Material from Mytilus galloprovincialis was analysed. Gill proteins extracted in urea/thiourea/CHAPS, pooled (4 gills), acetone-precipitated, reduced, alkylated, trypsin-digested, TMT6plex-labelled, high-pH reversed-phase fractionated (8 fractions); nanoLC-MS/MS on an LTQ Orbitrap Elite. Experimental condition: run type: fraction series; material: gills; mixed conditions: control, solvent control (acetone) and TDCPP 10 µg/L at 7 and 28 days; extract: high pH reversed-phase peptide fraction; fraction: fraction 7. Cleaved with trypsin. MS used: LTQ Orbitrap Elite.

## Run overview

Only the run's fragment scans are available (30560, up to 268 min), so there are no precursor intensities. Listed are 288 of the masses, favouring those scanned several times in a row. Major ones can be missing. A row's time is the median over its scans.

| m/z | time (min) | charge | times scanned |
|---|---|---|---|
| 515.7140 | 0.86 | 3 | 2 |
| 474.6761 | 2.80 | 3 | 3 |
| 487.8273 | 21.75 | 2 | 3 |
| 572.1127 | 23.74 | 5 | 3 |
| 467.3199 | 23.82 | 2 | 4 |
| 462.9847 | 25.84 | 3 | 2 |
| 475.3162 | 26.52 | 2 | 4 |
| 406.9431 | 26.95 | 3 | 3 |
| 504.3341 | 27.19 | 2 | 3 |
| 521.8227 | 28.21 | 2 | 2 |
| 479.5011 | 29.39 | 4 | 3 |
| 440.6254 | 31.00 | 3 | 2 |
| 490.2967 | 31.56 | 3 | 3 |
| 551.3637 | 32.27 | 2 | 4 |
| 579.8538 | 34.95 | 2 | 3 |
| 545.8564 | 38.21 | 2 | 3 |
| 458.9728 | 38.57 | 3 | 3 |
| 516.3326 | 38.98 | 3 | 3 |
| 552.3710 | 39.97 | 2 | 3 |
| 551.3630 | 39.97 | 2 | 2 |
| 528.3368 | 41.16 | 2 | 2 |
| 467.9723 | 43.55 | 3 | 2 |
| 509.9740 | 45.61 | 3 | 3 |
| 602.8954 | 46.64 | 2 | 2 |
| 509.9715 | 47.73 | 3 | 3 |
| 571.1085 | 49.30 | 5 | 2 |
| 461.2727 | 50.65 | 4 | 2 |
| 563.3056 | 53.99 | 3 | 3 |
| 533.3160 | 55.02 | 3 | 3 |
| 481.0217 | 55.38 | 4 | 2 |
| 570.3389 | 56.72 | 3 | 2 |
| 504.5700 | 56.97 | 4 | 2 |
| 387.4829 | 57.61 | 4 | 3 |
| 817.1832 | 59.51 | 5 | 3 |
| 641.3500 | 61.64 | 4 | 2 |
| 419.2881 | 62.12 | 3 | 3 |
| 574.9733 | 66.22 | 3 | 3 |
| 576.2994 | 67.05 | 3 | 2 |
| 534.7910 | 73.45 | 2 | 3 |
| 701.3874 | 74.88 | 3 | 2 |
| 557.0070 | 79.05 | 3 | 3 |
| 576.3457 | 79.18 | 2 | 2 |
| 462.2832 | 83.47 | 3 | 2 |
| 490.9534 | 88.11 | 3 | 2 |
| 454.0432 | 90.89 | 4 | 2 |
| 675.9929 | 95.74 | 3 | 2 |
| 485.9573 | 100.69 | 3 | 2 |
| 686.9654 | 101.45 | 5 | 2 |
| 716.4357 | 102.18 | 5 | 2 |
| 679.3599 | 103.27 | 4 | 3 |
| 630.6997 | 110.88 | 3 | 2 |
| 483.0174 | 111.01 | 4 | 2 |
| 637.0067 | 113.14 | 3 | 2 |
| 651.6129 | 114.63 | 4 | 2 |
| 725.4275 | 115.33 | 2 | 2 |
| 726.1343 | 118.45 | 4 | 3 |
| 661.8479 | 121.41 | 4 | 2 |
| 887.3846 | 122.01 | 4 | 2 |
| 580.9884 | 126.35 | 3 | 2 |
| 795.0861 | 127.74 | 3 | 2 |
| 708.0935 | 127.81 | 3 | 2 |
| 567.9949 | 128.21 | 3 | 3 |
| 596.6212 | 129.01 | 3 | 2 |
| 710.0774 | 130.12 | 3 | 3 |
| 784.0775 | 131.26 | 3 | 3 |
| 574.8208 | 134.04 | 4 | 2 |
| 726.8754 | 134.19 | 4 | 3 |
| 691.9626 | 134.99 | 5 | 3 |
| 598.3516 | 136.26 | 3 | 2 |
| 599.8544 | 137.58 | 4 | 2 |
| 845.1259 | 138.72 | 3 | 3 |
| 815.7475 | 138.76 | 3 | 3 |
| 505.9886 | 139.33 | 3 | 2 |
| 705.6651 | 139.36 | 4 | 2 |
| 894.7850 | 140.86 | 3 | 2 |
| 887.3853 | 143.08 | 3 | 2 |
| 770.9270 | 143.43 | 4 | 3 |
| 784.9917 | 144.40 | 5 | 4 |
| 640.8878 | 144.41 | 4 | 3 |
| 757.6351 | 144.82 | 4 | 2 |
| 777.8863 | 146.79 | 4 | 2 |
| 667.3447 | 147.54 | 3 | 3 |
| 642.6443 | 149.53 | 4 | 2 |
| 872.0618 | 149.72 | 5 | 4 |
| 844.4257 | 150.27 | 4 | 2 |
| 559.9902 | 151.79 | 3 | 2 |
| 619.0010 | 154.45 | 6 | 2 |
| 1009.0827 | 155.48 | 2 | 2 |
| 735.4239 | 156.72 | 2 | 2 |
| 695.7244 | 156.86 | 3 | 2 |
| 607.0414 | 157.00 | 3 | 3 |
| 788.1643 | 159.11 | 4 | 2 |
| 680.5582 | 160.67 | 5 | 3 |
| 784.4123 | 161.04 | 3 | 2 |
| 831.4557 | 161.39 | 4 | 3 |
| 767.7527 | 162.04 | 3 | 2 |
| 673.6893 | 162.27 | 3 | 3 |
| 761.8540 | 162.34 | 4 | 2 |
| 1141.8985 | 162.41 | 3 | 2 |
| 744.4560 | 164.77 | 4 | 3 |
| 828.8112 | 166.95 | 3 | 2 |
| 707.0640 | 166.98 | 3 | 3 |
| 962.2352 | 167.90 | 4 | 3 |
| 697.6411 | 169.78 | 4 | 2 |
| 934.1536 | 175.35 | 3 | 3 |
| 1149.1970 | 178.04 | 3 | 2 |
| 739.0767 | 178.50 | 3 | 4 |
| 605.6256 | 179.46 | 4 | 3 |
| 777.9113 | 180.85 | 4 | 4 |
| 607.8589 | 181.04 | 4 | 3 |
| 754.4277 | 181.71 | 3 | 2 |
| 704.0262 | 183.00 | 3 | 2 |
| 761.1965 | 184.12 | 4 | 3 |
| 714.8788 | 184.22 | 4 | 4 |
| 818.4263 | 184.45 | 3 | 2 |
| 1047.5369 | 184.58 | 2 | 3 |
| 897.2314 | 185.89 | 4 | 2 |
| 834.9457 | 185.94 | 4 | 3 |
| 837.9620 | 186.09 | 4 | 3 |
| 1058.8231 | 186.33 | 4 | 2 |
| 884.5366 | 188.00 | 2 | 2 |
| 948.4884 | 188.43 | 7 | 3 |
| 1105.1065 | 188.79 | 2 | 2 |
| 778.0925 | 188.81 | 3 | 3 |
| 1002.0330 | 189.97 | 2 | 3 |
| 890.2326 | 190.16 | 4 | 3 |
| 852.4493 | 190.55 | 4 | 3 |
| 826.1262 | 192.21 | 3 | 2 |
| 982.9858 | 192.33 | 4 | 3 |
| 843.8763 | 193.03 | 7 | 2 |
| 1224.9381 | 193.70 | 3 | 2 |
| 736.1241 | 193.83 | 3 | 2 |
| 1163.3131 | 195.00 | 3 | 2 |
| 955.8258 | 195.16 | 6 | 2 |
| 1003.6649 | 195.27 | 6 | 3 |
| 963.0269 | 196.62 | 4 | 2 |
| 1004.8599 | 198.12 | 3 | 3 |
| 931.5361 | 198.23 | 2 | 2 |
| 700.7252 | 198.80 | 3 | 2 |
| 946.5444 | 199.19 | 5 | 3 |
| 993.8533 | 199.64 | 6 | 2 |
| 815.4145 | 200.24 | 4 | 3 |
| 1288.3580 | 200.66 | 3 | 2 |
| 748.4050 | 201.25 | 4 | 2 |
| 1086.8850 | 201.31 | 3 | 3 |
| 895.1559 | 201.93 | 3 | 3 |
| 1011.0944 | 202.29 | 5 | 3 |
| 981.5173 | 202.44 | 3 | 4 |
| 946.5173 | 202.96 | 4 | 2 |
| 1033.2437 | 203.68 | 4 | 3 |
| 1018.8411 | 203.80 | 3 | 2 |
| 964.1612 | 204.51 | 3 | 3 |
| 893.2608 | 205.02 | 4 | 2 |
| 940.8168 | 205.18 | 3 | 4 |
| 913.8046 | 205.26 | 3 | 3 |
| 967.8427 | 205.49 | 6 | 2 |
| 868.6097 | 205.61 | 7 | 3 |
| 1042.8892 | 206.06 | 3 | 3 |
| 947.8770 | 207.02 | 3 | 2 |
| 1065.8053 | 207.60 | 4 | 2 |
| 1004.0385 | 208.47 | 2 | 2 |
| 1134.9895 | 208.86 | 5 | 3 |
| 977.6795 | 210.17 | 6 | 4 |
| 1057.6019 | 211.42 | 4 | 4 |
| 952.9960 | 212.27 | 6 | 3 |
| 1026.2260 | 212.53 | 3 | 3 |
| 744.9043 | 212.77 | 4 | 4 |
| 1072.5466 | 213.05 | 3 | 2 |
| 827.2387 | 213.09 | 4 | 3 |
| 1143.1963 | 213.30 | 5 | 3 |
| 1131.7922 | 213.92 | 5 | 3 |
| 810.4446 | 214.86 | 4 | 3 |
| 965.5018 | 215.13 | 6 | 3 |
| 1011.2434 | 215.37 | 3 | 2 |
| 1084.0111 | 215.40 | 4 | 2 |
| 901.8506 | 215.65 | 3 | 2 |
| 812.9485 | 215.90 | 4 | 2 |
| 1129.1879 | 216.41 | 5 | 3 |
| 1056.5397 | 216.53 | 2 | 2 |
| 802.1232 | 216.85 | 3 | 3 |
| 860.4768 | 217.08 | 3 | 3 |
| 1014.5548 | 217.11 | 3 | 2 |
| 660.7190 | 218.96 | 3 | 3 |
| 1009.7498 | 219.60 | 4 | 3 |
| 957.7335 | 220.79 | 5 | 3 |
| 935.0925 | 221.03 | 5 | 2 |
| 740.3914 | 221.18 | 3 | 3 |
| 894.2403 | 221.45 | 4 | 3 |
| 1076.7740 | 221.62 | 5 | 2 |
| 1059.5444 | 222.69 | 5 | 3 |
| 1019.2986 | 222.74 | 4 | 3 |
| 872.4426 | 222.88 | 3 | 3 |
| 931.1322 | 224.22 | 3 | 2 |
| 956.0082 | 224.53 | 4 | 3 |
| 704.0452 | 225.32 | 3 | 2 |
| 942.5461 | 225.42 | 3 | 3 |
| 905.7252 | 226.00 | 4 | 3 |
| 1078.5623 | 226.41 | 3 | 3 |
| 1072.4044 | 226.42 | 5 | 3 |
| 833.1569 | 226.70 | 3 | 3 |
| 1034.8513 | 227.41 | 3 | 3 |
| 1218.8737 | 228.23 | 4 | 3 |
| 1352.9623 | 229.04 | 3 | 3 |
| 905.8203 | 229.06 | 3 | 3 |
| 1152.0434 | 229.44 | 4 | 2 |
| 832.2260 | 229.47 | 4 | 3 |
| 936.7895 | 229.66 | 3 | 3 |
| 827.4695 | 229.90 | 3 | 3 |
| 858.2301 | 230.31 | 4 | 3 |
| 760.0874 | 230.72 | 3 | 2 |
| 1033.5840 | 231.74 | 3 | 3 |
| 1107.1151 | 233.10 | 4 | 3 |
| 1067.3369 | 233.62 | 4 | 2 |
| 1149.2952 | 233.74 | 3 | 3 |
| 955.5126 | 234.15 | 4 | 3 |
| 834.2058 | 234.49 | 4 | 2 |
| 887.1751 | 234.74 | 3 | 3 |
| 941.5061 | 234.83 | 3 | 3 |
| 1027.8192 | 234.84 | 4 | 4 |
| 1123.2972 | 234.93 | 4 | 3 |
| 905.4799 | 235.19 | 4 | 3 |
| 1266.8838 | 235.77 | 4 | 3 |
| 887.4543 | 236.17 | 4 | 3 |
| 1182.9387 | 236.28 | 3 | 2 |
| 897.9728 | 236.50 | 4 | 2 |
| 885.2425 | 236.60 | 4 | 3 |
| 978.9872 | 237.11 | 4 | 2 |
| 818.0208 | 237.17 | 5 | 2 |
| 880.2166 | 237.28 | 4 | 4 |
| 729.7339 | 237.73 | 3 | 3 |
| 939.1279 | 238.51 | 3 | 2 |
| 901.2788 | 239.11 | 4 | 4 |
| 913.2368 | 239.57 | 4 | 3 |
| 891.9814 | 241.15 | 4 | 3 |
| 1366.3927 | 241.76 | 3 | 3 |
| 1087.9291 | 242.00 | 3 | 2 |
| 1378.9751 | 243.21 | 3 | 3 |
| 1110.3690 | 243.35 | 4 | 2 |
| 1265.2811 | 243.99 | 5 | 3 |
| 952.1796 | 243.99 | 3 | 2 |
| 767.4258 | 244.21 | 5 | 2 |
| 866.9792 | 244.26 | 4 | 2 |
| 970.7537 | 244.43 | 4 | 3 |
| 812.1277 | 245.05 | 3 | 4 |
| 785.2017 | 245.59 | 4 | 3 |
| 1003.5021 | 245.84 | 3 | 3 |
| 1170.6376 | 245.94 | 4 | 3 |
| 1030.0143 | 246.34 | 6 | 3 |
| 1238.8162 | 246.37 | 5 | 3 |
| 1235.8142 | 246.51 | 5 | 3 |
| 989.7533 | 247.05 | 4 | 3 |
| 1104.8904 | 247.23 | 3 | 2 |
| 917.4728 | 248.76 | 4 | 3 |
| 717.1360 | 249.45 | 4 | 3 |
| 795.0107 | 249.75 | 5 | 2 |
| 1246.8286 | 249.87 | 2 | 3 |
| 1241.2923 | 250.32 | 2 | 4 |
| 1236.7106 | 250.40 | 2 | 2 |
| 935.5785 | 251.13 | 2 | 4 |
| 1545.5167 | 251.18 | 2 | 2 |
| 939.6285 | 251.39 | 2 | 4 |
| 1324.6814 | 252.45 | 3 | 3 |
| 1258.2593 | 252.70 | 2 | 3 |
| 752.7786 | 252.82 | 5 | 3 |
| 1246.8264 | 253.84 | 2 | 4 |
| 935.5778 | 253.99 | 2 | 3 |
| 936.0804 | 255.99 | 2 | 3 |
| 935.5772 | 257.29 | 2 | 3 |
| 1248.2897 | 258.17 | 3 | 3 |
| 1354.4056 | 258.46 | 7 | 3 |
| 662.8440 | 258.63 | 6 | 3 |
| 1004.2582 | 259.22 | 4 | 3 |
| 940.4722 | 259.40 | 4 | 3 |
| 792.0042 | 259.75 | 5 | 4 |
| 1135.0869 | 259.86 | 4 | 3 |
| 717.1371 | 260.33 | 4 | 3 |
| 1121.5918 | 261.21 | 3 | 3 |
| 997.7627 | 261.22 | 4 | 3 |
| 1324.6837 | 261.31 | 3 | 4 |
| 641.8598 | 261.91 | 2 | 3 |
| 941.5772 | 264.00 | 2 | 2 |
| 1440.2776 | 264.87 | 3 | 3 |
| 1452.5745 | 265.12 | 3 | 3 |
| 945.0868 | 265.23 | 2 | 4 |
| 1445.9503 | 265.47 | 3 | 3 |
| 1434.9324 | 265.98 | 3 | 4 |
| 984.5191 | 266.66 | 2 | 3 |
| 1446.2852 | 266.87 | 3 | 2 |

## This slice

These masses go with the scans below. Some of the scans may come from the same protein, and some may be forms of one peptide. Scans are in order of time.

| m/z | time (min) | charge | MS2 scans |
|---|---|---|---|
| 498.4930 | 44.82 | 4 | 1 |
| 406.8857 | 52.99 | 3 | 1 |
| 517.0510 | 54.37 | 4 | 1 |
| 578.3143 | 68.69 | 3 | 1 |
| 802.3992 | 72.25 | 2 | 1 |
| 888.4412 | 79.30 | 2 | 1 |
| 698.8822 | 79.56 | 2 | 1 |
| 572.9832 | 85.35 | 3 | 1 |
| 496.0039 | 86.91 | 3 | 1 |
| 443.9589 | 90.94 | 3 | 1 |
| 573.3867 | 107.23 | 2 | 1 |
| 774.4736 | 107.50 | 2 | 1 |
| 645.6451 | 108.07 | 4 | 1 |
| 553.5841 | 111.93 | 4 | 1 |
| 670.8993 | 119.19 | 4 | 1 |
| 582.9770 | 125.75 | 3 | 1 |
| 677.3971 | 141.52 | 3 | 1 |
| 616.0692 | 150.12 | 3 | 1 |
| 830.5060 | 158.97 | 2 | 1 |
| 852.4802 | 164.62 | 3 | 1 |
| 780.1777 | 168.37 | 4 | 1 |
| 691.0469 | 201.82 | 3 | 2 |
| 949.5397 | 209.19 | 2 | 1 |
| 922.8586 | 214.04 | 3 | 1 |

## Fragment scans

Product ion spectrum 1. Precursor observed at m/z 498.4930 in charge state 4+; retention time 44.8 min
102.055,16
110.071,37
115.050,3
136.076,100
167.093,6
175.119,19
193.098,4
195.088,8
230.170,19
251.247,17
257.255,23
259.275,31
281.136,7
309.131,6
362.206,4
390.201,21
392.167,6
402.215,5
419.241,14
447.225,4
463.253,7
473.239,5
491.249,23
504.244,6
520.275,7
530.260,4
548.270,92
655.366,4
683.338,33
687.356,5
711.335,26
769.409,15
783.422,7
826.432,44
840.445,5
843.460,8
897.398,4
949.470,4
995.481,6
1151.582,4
Proposed sequence: [+229.1629]-C[+57.0215]TGYEGGGHGGGPRPFR - high, 99%
Source protein: Uncharacterized protein (MGAL_10B025067, A0A8B6BE56)
Peak identities: 175.119 -> y1, 419.241 -> y3, 843.460 -> y8, 1151.582 -> y12, 390.201 -> b1, 491.249 -> b2, 548.270 -> b3, 711.335 -> b4, 897.398 -> b6, 402.215 -> y3-NH3, 655.366 -> y5-NH3, 769.409 -> y7-NH3, 826.432 -> y8-NH3, 473.239 -> b2-H2O, 530.260 -> b3-H2O, 362.206 -> a1, 463.253 -> a2, 520.275 -> a3, 683.338 -> a4, 115.050 -> internal-GG, 167.093 -> internal-GH-CO, 195.088 -> internal-GH, 309.131 -> internal-GGGH, 102.055 -> immonium E, 110.071 -> immonium H, 136.076 -> immonium Y, 230.170 -> whole tag

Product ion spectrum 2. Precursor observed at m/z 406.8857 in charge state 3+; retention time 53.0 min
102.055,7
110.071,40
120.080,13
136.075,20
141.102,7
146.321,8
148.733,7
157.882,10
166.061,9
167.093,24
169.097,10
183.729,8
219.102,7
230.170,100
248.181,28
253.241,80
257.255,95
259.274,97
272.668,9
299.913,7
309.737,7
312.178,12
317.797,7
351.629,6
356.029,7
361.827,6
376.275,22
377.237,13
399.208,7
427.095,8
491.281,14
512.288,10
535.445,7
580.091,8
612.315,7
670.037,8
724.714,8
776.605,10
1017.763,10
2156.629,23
Proposed sequence: unassigned

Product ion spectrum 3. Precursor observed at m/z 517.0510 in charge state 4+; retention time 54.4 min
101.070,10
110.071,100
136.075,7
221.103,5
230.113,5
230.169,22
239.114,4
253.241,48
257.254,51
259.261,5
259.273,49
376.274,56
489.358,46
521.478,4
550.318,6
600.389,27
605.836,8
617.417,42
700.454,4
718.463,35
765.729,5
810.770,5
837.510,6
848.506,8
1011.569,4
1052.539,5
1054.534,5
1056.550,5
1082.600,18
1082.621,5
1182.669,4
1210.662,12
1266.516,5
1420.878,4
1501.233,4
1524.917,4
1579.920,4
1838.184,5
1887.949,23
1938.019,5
Proposed sequence: [+229.1629]-K[+229.1629]TC[+57.0215]YAQHTQIK[+229.1629] - high, 99%
Source protein: Small ribosomal subunit protein eS1 (MGAL_10B057105, A0A8B6CX88)
Peak identities: 376.274 -> y1, 489.358 -> y2, 617.417 -> y3, 718.463 -> y4, 848.506 -> b3, 1011.569 -> b4, 1082.600 -> b5, 1210.662 -> b6, 605.836 -> b6²⁺, 600.389 -> y3-NH3, 700.454 -> y4-H2O, 837.510 -> y5-H2O, 1182.669 -> a6, 221.103 -> internal-HT-H2O, 230.113 -> internal-TQ, 239.114 -> internal-HT, 101.070 -> immonium Q, 110.071 -> immonium H, 136.075 -> immonium Y, 230.169 -> whole tag

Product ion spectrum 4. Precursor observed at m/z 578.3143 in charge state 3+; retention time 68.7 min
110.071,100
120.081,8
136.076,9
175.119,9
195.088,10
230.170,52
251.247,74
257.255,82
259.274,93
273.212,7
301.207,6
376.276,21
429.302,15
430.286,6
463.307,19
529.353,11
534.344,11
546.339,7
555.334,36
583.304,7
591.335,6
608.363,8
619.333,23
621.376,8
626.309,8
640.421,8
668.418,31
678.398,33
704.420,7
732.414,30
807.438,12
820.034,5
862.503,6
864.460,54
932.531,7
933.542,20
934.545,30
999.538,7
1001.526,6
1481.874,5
Proposed sequence: [+229.1629]-LM[+15.9949]ELHGEGSASK[+229.1629] - high, 99%
Source protein: Small ribosomal subunit protein eS1 (MGAL_10B057105, A0A8B6CX88)
Peak identities: 376.276 -> y1, 463.307 -> y2, 534.344 -> y3, 621.376 -> y4, 678.398 -> y5, 807.438 -> y6, 864.460 -> y7, 1001.526 -> y8, 619.333 -> b3, 732.414 -> b4, 555.334 -> b3-CH4SO, 668.418 -> b4-CH4SO, 862.503 -> b6-CH4SO, 591.335 -> a3, 704.420 -> a4, 110.071 -> immonium H, 230.170 -> whole tag

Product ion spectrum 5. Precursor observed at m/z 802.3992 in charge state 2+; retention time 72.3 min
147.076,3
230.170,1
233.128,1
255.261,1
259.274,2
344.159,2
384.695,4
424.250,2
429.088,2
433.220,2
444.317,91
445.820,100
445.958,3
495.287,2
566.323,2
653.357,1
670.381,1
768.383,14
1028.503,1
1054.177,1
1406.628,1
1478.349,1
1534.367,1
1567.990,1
Proposed sequence: [+229.1629]-GHAASDPYTAGSLQ - fairly high, 90%
Source protein: Putative C1q domain containing protein MgC1q8 (MgC1q8, F0V445)
Peak identities: 147.076 -> y1, 424.250 -> b2, 495.287 -> b3, 566.323 -> b4, 653.357 -> b5, 768.383 -> b6, 433.220 -> b7²⁺, 1028.503 -> b8, 230.170 -> whole tag

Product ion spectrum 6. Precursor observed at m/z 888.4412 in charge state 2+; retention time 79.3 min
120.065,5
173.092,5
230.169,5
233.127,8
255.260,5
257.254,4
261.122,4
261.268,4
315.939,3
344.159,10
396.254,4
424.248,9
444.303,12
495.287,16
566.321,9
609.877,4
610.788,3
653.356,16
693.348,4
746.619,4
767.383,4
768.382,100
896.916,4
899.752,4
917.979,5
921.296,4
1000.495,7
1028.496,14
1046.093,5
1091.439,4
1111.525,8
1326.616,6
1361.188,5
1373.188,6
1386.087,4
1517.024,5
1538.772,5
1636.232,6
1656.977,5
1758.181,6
Against scan 5, this peptide measures about 172.08 Da heavier. Recurring here: that scan's b2, b3, b4, b5, b6 and b8.
Proposed sequence: [+229.1629]-GHAASDPYTAGSLQAT - fairly high, 90%
Source protein: Putative C1q domain containing protein MgC1q8 (MgC1q8, F0V445)
Peak identities: 120.065 -> y1, 424.248 -> b2, 495.287 -> b3, 566.321 -> b4, 653.356 -> b5, 768.382 -> b6, 1028.496 -> b8, 173.092 -> y2-H2O, 1111.525 -> b9-H2O, 1326.616 -> b12-H2O, 396.254 -> a2, 1000.495 -> a8, 233.127 -> internal-PY-CO, 261.122 -> internal-PY, 230.169 -> whole tag

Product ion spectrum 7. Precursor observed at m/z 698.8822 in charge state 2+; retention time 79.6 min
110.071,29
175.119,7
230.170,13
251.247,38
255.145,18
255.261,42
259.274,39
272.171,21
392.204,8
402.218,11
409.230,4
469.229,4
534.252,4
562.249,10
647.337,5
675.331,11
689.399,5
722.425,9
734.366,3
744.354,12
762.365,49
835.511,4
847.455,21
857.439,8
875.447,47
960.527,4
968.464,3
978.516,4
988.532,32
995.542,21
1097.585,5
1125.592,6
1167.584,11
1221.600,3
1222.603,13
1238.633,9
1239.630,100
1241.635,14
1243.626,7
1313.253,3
Proposed sequence: [+229.1629]-GDC[+57.0215]ISIIHPR - high, 99%
Source protein: Putative C1q domain containing protein MgC1q8 (MgC1q8, F0V445)
Peak identities: 175.119 -> y1, 272.171 -> y2, 409.230 -> y3, 722.425 -> y6, 835.511 -> y7, 995.542 -> y8, 402.218 -> b2, 562.249 -> b3, 675.331 -> b4, 762.365 -> b5, 875.447 -> b6, 988.532 -> b7, 1125.592 -> b8, 255.145 -> y2-NH3, 392.204 -> y3-NH3, 978.516 -> y8-NH3, 744.354 -> b5-H2O, 857.439 -> b6-H2O, 534.252 -> a3, 647.337 -> a4, 734.366 -> a5, 847.455 -> a6, 110.071 -> immonium H, 230.170 -> whole tag

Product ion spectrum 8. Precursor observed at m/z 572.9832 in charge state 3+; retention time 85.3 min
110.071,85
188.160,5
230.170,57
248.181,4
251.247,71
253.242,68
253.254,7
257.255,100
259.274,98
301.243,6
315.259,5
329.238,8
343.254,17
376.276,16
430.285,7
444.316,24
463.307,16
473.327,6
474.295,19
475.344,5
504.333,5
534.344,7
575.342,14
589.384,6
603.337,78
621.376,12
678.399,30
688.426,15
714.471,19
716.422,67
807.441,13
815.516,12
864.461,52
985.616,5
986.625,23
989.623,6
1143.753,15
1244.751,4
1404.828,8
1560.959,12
Against scan 4, this peptide measures about 15.99 Da lighter. The peaks in common include scan 4's y1, y2, y3, y4, y5, y6 and y7. Shifted by that mass: scan 4's b3 to 603.337, b4 to 716.422.
Proposed sequence: [+229.1629]-LMELHGEGSASK[+229.1629] - high, 99%
Source protein: Small ribosomal subunit protein eS1 (MGAL_10B057105, A0A8B6CX88)
Peak identities: 376.276 -> y1, 463.307 -> y2, 534.344 -> y3, 621.376 -> y4, 678.399 -> y5, 807.441 -> y6, 864.461 -> y7, 343.254 -> b1, 474.295 -> b2, 603.337 -> b3, 716.422 -> b4, 315.259 -> a1, 575.342 -> a3, 688.426 -> a4, 110.071 -> immonium H, 230.170 -> whole tag

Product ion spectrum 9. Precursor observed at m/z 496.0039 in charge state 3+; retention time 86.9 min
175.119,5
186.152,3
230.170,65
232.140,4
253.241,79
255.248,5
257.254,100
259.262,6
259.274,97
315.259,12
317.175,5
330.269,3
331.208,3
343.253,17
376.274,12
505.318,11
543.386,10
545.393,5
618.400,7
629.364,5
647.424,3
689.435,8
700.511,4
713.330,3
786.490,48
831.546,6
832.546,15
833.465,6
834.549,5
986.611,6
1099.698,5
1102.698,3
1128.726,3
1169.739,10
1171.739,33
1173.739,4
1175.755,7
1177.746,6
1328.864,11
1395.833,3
Proposed sequence: [+229.1629]-LK[+229.1629]PAIEK[+229.1629] - high, 99%
Source protein: H15 domain-containing protein (MGAL_10B093804, A0A8B6DHD7)
Peak identities: 376.274 -> y1, 505.318 -> y2, 618.400 -> y3, 689.435 -> y4, 786.490 -> y5, 343.253 -> b1, 700.511 -> b2, 315.259 -> a1, 230.170 -> whole tag

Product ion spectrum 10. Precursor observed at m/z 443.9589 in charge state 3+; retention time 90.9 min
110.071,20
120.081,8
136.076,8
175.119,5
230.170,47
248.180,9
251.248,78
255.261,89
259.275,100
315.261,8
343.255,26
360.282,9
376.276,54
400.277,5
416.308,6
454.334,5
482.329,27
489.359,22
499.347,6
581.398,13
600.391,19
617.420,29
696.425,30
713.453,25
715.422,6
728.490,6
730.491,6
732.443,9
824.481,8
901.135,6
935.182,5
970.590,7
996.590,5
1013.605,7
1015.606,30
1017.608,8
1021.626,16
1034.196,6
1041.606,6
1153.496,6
Proposed sequence: [+229.1629]-LRVDQLK[+229.1629] - high, 99%
Source protein: Golgi SNAP receptor complex member 2 (MGAL_10B051930, A0A8B6F7D5)
Peak identities: 376.276 -> y1, 489.359 -> y2, 617.420 -> y3, 732.443 -> y4, 343.255 -> b1, 713.453 -> b4, 600.391 -> y3-NH3, 715.422 -> y4-NH3, 970.590 -> y6-NH3, 482.329 -> b2-NH3, 581.398 -> b3-NH3, 696.425 -> b4-NH3, 824.481 -> b5-NH3, 315.261 -> a1, 230.170 -> whole tag

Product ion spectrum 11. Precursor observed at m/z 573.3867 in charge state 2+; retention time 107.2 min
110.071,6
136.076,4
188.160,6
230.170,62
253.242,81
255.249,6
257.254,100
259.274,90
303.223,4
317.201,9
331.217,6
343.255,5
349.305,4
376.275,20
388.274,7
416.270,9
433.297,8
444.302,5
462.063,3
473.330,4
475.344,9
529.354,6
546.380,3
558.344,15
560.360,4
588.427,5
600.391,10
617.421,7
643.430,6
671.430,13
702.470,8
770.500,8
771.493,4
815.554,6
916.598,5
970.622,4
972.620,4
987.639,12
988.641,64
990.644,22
Proposed sequence: [+229.1629]-SVIALGK[+229.1629] - low, 60% or [+229.1629]-SLLGAVK[+229.1629] - very low, 30%
Source protein: Enoyl-CoA hydratase domain-containing protein 3, mitochondrial (MGAL_10B073627, A0A8B6CLL0), if the peptide is right
Peak identities, assuming the first: 376.275 -> y1, 433.297 -> y2, 546.380 -> y3, 617.421 -> y4, 317.201 -> b1, 416.270 -> b2, 529.354 -> b3, 600.391 -> b4, 770.500 -> b6, 388.274 -> a2, 230.170 -> whole tag

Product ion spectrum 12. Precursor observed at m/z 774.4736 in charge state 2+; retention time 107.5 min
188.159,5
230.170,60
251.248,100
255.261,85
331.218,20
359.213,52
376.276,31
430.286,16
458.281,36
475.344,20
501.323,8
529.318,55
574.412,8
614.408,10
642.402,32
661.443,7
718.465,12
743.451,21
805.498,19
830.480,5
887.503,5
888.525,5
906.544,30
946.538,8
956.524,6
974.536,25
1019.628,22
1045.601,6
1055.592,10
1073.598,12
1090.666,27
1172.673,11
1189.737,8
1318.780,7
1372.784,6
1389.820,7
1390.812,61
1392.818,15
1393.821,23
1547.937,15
Proposed sequence: [+229.1629]-EVALTSGSVVK[+229.1629] - high, 99%
Source protein: Putative C1q domain containing protein MgC1q8 (MgC1q8, F0V445)
Peak identities: 376.276 -> y1, 475.344 -> y2, 574.412 -> y3, 661.443 -> y4, 718.465 -> y5, 805.498 -> y6, 906.544 -> y7, 1019.628 -> y8, 1090.666 -> y9, 1189.737 -> y10, 359.213 -> b1, 458.281 -> b2, 529.318 -> b3, 642.402 -> b4, 743.451 -> b5, 830.480 -> b6, 887.503 -> b7, 974.536 -> b8, 1073.598 -> b9, 1172.673 -> b10, 956.524 -> b8-H2O, 1055.592 -> b9-H2O, 331.218 -> a1, 430.286 -> a2, 501.323 -> a3, 614.408 -> a4, 946.538 -> a8, 1045.601 -> a9, 1547.937 -> p, 230.170 -> whole tag

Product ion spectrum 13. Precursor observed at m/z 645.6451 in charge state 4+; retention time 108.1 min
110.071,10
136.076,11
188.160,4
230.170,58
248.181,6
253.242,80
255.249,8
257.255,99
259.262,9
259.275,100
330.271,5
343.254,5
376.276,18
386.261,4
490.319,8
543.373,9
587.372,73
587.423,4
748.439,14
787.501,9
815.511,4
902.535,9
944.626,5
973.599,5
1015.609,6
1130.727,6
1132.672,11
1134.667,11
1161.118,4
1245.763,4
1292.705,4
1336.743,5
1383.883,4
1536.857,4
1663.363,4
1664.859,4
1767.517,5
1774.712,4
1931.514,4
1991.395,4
Proposed sequence: [+229.1629]-K[+229.1629]GEELYGTLSVK[+229.1629]PNK[+229.1629] - high, 99%
Source protein: type I protein arginine methyltransferase (MGAL_10B094014, A0A8B6E7Z6)
Peak identities: 376.276 -> y1, 490.319 -> y2, 587.372 -> y3, 944.626 -> y4, 1130.727 -> y6, 587.423 -> b1, 902.535 -> b4, 1015.609 -> b5, 1336.743 -> b8, 1536.857 -> b10, 1383.883 -> y9-H2O, 136.076 -> immonium Y, 230.170 -> whole tag

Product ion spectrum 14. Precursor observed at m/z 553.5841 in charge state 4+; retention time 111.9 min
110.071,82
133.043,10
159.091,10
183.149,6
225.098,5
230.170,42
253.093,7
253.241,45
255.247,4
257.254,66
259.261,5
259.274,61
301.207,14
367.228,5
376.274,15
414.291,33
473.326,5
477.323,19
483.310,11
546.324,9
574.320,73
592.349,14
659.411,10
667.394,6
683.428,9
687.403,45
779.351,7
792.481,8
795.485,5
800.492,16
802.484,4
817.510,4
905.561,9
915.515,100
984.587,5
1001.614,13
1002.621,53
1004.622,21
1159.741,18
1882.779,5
Proposed sequence: [+229.1629]-AIC[+57.0215]ILDHPIK[+229.1629]DTK[+229.1629] - high, 99%
Source protein: Rab GDP dissociation inhibitor (MGAL_10B006587, A0A8B6BG90)
Peak identities: 376.274 -> y1, 477.323 -> y2, 592.349 -> y3, 1159.741 -> y6, 301.207 -> b1, 414.291 -> b2, 574.320 -> b3, 687.403 -> b4, 800.492 -> b5, 915.515 -> b6, 546.324 -> a3, 659.411 -> a4, 225.098 -> internal-DH-CO, 253.093 -> internal-DH, 683.428 -> internal-PIK[+229.1629]D, 110.071 -> immonium H, 133.043 -> immonium C(cam), 230.170 -> whole tag

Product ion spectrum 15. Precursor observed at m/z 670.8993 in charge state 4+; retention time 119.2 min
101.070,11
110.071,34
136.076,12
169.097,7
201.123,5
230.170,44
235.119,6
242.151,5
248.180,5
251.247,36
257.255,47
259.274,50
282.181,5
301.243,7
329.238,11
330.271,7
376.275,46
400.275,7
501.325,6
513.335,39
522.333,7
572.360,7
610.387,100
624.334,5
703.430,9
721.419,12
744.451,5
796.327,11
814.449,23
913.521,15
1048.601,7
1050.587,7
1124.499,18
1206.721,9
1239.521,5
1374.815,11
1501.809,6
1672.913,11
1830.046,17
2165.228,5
Proposed sequence: [+229.1629]-VATANK[+229.1629]YPALQVDLQPHK[+229.1629] - high, 99%
Source protein: H15 domain-containing protein (MGAL_10B093804, A0A8B6DHD7)
Peak identities: 376.275 -> y1, 513.335 -> y2, 610.387 -> y3, 329.238 -> b1, 400.275 -> b2, 501.325 -> b3, 572.360 -> b4, 522.333 -> b6²⁺, 1206.721 -> b7, 1374.815 -> b9, 744.451 -> b10²⁺, 1830.046 -> b13, 721.419 -> y4-NH3, 1048.601 -> y7-NH3, 301.243 -> a1, 169.097 -> internal-PA, 235.119 -> internal-PH, 242.151 -> internal-LQ, 282.181 -> internal-PAL, 624.334 -> internal-PALQVD, 101.070 -> immonium Q, 110.071 -> immonium H, 136.076 -> immonium Y, 230.170 -> whole tag

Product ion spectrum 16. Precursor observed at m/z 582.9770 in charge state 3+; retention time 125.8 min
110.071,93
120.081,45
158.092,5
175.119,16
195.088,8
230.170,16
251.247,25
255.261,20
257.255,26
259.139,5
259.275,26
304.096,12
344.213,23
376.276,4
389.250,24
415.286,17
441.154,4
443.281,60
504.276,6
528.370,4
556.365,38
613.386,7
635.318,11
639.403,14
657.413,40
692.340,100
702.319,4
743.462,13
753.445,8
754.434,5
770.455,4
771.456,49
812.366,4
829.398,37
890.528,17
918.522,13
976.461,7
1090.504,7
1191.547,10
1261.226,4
Proposed sequence: [+229.1629]-NVLTNFHGMDLTR - high, 99%
Source protein: Small ribosomal subunit protein eS1 (MGAL_10B057105, A0A8B6CX88)
Peak identities: 175.119 -> y1, 389.250 -> y3, 504.276 -> y4, 635.318 -> y5, 692.340 -> y6, 829.398 -> y7, 976.461 -> y8, 1090.504 -> y9, 1191.547 -> y10, 344.213 -> b1, 443.281 -> b2, 556.365 -> b3, 657.413 -> b4, 771.456 -> b5, 918.522 -> b6, 158.092 -> y1-NH3, 259.139 -> y2-NH3, 812.366 -> y7-NH3, 639.403 -> b4-H2O, 753.445 -> b5-H2O, 754.434 -> b5-NH3, 415.286 -> a2, 528.370 -> a3, 743.462 -> a5, 890.528 -> a6, 195.088 -> internal-HG, 304.096 -> internal-GMD, 441.154 -> internal-HGMD, 110.071 -> immonium H, 120.081 -> immonium F, 230.170 -> whole tag

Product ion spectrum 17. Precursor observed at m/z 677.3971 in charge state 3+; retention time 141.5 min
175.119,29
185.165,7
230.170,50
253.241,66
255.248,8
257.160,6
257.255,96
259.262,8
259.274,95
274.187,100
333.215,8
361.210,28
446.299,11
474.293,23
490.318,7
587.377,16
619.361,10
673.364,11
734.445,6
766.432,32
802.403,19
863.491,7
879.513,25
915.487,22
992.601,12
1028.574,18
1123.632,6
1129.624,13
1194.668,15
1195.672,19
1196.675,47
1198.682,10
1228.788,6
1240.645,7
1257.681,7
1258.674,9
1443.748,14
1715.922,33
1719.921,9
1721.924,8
Proposed sequence: [+229.1629]-K[+229.1629]WQTLIEANVDVR - high, 99%
Source protein: Small ribosomal subunit protein eS1 (MGAL_10B057105, A0A8B6CX88)
Peak identities: 175.119 -> y1, 274.187 -> y2, 673.364 -> y6, 802.403 -> y7, 915.487 -> y8, 1028.574 -> y9, 1129.624 -> y10, 1257.681 -> y11, 1443.748 -> y12, 1228.788 -> b6, 257.160 -> y2-NH3, 1240.645 -> y11-NH3, 230.170 -> whole tag, 1258.674 -> y11 13C
Looks chimeric with: [+229.1629]-MIIFEGGK[+229.1629] (2+), giving 474.293 -> b2, 490.318 -> y3, 587.377 -> b3, 619.361 -> y4, 734.445 -> b4, 766.432 -> y5, 863.491 -> b5, 879.513 -> y6, 992.601 -> y7

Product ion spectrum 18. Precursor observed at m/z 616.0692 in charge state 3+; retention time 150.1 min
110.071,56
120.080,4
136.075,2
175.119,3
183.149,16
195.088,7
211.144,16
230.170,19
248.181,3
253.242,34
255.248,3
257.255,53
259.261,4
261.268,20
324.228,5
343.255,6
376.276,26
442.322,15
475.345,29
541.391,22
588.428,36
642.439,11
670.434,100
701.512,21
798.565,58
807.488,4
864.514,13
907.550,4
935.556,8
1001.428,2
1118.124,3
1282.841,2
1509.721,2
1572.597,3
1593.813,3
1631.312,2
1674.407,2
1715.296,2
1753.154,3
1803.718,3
Proposed sequence: [+229.1629]-LVVQ[+0.9840]HGAIPLLVK[+229.1629] - low, 50% or [+229.1629]-LVVQ[+0.9840]HGAIPILVK[+229.1629] - low, 50%
Source protein: TIR domain-containing protein (MGAL_10B090429, A0A8B6FZ68)
Peak identities, assuming the first: 376.276 -> y1, 475.345 -> y2, 588.428 -> y3, 701.512 -> y4, 798.565 -> y5, 343.255 -> b1, 442.322 -> b2, 541.391 -> b3, 670.434 -> b4, 807.488 -> b5, 864.514 -> b6, 935.556 -> b7, 642.439 -> a4, 907.550 -> a7, 183.149 -> internal-IP-CO, 195.088 -> internal-HG, 211.144 -> internal-IP, 324.228 -> internal-IPL, 110.071 -> immonium H, 230.170 -> whole tag

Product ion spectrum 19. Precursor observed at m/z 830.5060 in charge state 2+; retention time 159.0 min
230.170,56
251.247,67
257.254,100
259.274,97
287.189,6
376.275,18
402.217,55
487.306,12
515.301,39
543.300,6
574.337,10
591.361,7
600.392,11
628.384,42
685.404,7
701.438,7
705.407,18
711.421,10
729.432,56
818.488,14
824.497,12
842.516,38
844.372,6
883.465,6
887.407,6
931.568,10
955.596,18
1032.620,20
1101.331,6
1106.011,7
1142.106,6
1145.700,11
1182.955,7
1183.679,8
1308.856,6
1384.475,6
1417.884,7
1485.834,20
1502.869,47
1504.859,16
Proposed sequence: [+229.1629]-GDLITIINNTK[+229.1629] - high, 99%
Source protein: Tyrosine-protein kinase (MGAL_10B051733, A0A8B6C3T8)
Peak identities: 376.275 -> y1, 591.361 -> y3, 705.407 -> y4, 818.488 -> y5, 931.568 -> y6, 1032.620 -> y7, 1145.700 -> y8, 287.189 -> b1, 402.217 -> b2, 515.301 -> b3, 628.384 -> b4, 729.432 -> b5, 842.516 -> b6, 955.596 -> b7, 1183.679 -> b9, 574.337 -> y3-NH3, 711.421 -> b5-H2O, 824.497 -> b6-H2O, 487.306 -> a3, 600.392 -> a4, 701.438 -> a5, 230.170 -> whole tag

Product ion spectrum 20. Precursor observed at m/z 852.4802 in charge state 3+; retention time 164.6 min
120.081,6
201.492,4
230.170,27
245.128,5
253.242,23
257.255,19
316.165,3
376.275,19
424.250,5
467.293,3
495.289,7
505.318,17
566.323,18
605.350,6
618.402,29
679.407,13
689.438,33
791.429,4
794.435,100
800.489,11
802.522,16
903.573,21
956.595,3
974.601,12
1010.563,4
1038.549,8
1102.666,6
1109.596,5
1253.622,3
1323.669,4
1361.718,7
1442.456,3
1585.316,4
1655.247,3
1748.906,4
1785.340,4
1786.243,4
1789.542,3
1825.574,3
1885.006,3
Proposed sequence: [+229.1629]-GHAALDPFASGSLQATLALEK[+229.1629] - high, 99%
Source protein: a variant or close relative of Putative C1q domain containing protein MgC1q8 (MgC1q8, F0V445)
Peak identities: 376.275 -> y1, 505.318 -> y2, 618.402 -> y3, 689.438 -> y4, 802.522 -> y5, 903.573 -> y6, 974.601 -> y7, 1102.666 -> y8, 424.250 -> b2, 495.289 -> b3, 566.323 -> b4, 679.407 -> b5, 794.435 -> b6, 1038.549 -> b8, 1109.596 -> b9, 956.595 -> y7-H2O, 467.293 -> a3, 1010.563 -> a8, 245.128 -> internal-PF, 316.165 -> internal-PFA, 120.081 -> immonium F, 230.170 -> whole tag

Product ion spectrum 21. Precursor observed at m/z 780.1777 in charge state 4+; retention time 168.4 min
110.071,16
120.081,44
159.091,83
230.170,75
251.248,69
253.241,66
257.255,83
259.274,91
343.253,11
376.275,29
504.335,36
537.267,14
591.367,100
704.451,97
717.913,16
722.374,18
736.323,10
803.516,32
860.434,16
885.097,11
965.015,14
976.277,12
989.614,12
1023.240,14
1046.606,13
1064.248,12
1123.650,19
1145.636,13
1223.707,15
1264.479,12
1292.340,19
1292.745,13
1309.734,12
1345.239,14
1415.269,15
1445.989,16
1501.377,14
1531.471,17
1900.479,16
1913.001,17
Proposed sequence: [+229.1629]-K[+229.1629]GSSFSAVSVQDFESGGWVISQK[+229.1629] - fairly high, 90%
Source protein: Tyrosine-protein kinase (MGAL_10B051733, A0A8B6C3T8)
Peak identities: 376.275 -> y1, 504.335 -> y2, 591.367 -> y3, 704.451 -> y4, 803.516 -> y5, 1046.606 -> y7, 1123.650 -> b7, 1309.734 -> b9, 120.081 -> immonium F, 159.091 -> immonium W, 230.170 -> whole tag

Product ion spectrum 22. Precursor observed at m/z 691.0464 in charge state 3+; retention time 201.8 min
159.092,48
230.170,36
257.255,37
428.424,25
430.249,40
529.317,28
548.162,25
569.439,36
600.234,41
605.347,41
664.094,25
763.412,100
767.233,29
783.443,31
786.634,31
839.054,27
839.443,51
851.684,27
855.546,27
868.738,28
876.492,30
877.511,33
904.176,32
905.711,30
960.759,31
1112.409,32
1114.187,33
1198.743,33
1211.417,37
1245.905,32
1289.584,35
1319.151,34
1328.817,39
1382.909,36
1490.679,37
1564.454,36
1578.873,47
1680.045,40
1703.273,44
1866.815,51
Proposed sequence: [+229.1629]-EAVYAIWGLSFDNK[+229.1629] - medium, 75%
Source protein: TIR domain-containing protein (MGAL_10B090429, A0A8B6FZ68), if the peptide is right
Peak identities: 605.347 -> y3, 839.443 -> y5, 430.249 -> b2, 529.317 -> b3, 763.412 -> b5, 876.492 -> b6, 159.092 -> immonium W, 230.170 -> whole tag

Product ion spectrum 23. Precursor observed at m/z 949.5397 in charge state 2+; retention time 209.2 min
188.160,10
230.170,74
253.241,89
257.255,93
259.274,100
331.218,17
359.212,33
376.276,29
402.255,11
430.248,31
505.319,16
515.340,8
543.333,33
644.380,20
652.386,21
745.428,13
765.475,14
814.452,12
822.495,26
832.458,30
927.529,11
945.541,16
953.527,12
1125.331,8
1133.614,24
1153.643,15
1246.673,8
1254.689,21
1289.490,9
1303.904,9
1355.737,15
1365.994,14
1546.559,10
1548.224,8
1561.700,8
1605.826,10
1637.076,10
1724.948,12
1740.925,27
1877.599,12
Proposed sequence: [+229.1629]-EALTTSLMGLFEK[+229.1629] - high, 99%
Source protein: Rab GDP dissociation inhibitor (MGAL_10B006587, A0A8B6BG90)
Peak identities: 376.276 -> y1, 505.319 -> y2, 652.386 -> y3, 765.475 -> y4, 822.495 -> y5, 953.527 -> y6, 1153.643 -> y8, 1254.689 -> y9, 1355.737 -> y10, 359.212 -> b1, 430.248 -> b2, 543.333 -> b3, 644.380 -> b4, 745.428 -> b5, 832.458 -> b6, 945.541 -> b7, 1133.614 -> b9, 1246.673 -> b10, 814.452 -> b6-H2O, 927.529 -> b7-H2O, 331.218 -> a1, 402.255 -> a2, 515.340 -> a3, 230.170 -> whole tag

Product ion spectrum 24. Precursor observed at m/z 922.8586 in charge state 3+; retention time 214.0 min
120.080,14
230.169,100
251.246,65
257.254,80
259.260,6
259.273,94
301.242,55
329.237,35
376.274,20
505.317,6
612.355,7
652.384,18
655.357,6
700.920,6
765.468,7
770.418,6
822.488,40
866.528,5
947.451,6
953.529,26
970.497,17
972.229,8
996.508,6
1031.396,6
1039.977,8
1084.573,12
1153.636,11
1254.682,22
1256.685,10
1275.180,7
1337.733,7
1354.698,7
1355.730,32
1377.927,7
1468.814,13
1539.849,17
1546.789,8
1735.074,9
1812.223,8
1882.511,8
Compared with scan 23, this peptide measures about 868.49 Da heavier. The peaks in common include that scan's y2, y3, y4, y5, y6, y8, y9 and y10.
Proposed sequence: [+229.1629]-VPADEK[+229.1629]EALTTSLMGLFEK[+229.1629] - high, 99%
Source protein: Rab GDP dissociation inhibitor (MGAL_10B006587, A0A8B6BG90)
Peak identities: 376.274 -> y1, 505.317 -> y2, 652.384 -> y3, 765.468 -> y4, 822.488 -> y5, 953.529 -> y6, 1153.636 -> y8, 1254.682 -> y9, 1355.730 -> y10, 1468.814 -> y11, 1539.849 -> y12, 329.237 -> b1, 612.355 -> b4, 1337.733 -> y10-H2O, 301.242 -> a1, 770.418 -> internal-PADEK[+229.1629], 120.080 -> immonium F, 230.169 -> whole tag

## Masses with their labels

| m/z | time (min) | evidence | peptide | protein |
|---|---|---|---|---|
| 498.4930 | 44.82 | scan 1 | [+229.1629]-C[+57.0215]TGYEGGGHGGGPRPFR | Uncharacterized protein (A0A8B6BE56) |
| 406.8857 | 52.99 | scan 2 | unlabelled | - |
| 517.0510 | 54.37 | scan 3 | [+229.1629]-K[+229.1629]TC[+57.0215]YAQHTQIK[+229.1629] | Small ribosomal subunit protein eS1 (A0A8B6CX88) |
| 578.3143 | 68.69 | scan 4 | [+229.1629]-LM[+15.9949]ELHGEGSASK[+229.1629] | Small ribosomal subunit protein eS1 (A0A8B6CX88) |
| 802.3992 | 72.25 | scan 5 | [+229.1629]-GHAASDPYTAGSLQ | MgC1q8 |
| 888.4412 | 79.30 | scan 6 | [+229.1629]-GHAASDPYTAGSLQAT | MgC1q8 |
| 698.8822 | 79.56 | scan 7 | [+229.1629]-GDC[+57.0215]ISIIHPR | MgC1q8 |
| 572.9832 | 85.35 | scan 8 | [+229.1629]-LMELHGEGSASK[+229.1629] | Small ribosomal subunit protein eS1 (A0A8B6CX88) |
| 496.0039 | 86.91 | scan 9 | [+229.1629]-LK[+229.1629]PAIEK[+229.1629] | H15 domain-containing protein (A0A8B6DHD7) |
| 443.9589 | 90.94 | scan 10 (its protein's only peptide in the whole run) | [+229.1629]-LRVDQLK[+229.1629] | Golgi SNAP receptor complex member 2 (A0A8B6F7D5) (rests on one peptide) |
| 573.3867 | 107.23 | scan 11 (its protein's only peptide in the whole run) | [+229.1629]-SVIALGK[+229.1629] (uncertain) | Enoyl-CoA hydratase domain-containing protein 3, mitochondrial (A0A8B6CLL0), if the peptide is right (rests on one peptide) |
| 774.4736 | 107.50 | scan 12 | [+229.1629]-EVALTSGSVVK[+229.1629] | MgC1q8 |
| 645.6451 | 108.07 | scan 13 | [+229.1629]-K[+229.1629]GEELYGTLSVK[+229.1629]PNK[+229.1629] | type I protein arginine methyltransferase (A0A8B6E7Z6) |
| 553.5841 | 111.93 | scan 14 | [+229.1629]-AIC[+57.0215]ILDHPIK[+229.1629]DTK[+229.1629] | Rab GDP dissociation inhibitor (A0A8B6BG90) |
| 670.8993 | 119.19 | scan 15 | [+229.1629]-VATANK[+229.1629]YPALQVDLQPHK[+229.1629] | H15 domain-containing protein (A0A8B6DHD7) |
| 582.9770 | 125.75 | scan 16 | [+229.1629]-NVLTNFHGMDLTR | Small ribosomal subunit protein eS1 (A0A8B6CX88) |
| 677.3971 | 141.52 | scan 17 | [+229.1629]-K[+229.1629]WQTLIEANVDVR | Small ribosomal subunit protein eS1 (A0A8B6CX88) |
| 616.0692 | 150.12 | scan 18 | [+229.1629]-LVVQ[+0.9840]HGAIPLLVK[+229.1629] (I or L uncertain) | TIR domain-containing protein (A0A8B6FZ68) |
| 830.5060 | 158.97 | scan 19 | [+229.1629]-GDLITIINNTK[+229.1629] | Tyrosine-protein kinase (A0A8B6C3T8) |
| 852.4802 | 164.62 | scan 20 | [+229.1629]-GHAALDPFASGSLQATLALEK[+229.1629] | a variant or close relative of MgC1q8 |
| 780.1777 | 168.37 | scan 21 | [+229.1629]-K[+229.1629]GSSFSAVSVQDFESGGWVISQK[+229.1629] | Tyrosine-protein kinase (A0A8B6C3T8) |
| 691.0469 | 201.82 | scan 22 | [+229.1629]-EAVYAIWGLSFDNK[+229.1629] (uncertain) | TIR domain-containing protein (A0A8B6FZ68), if the peptide is right |
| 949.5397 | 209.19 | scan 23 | [+229.1629]-EALTTSLMGLFEK[+229.1629] | Rab GDP dissociation inhibitor (A0A8B6BG90) |
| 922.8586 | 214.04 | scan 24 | [+229.1629]-VPADEK[+229.1629]EALTTSLMGLFEK[+229.1629] | Rab GDP dissociation inhibitor (A0A8B6BG90) |

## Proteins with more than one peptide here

- Scans 3, 4, 8, 16 and 17: 4 peptides of Small ribosomal subunit protein eS1 (MGAL_10B057105, A0A8B6CX88). These scans cover residues 78-90, 99-111, 135-145 and 211-222 of its 246 residues.
- Scans 5, 6, 7, 12 and 20: 5 peptides of Putative C1q domain containing protein MgC1q8 (MgC1q8, F0V445) or of its close relatives.
- Scans 9 and 15: 2 peptides of H15 domain-containing protein (MGAL_10B093804, A0A8B6DHD7). These scans cover residues 189-206 and 377-383 of its 534 residues.
- Scans 14, 23 and 24: 3 peptides of Rab GDP dissociation inhibitor (MGAL_10B006587, A0A8B6BG90). These scans cover residues 118-136 and 299-311 of its 440 residues.
- Scans 19 and 21: 2 peptides of Tyrosine-protein kinase (MGAL_10B051733, A0A8B6C3T8). These scans cover residues 38-48 and 175-197 of its 451 residues.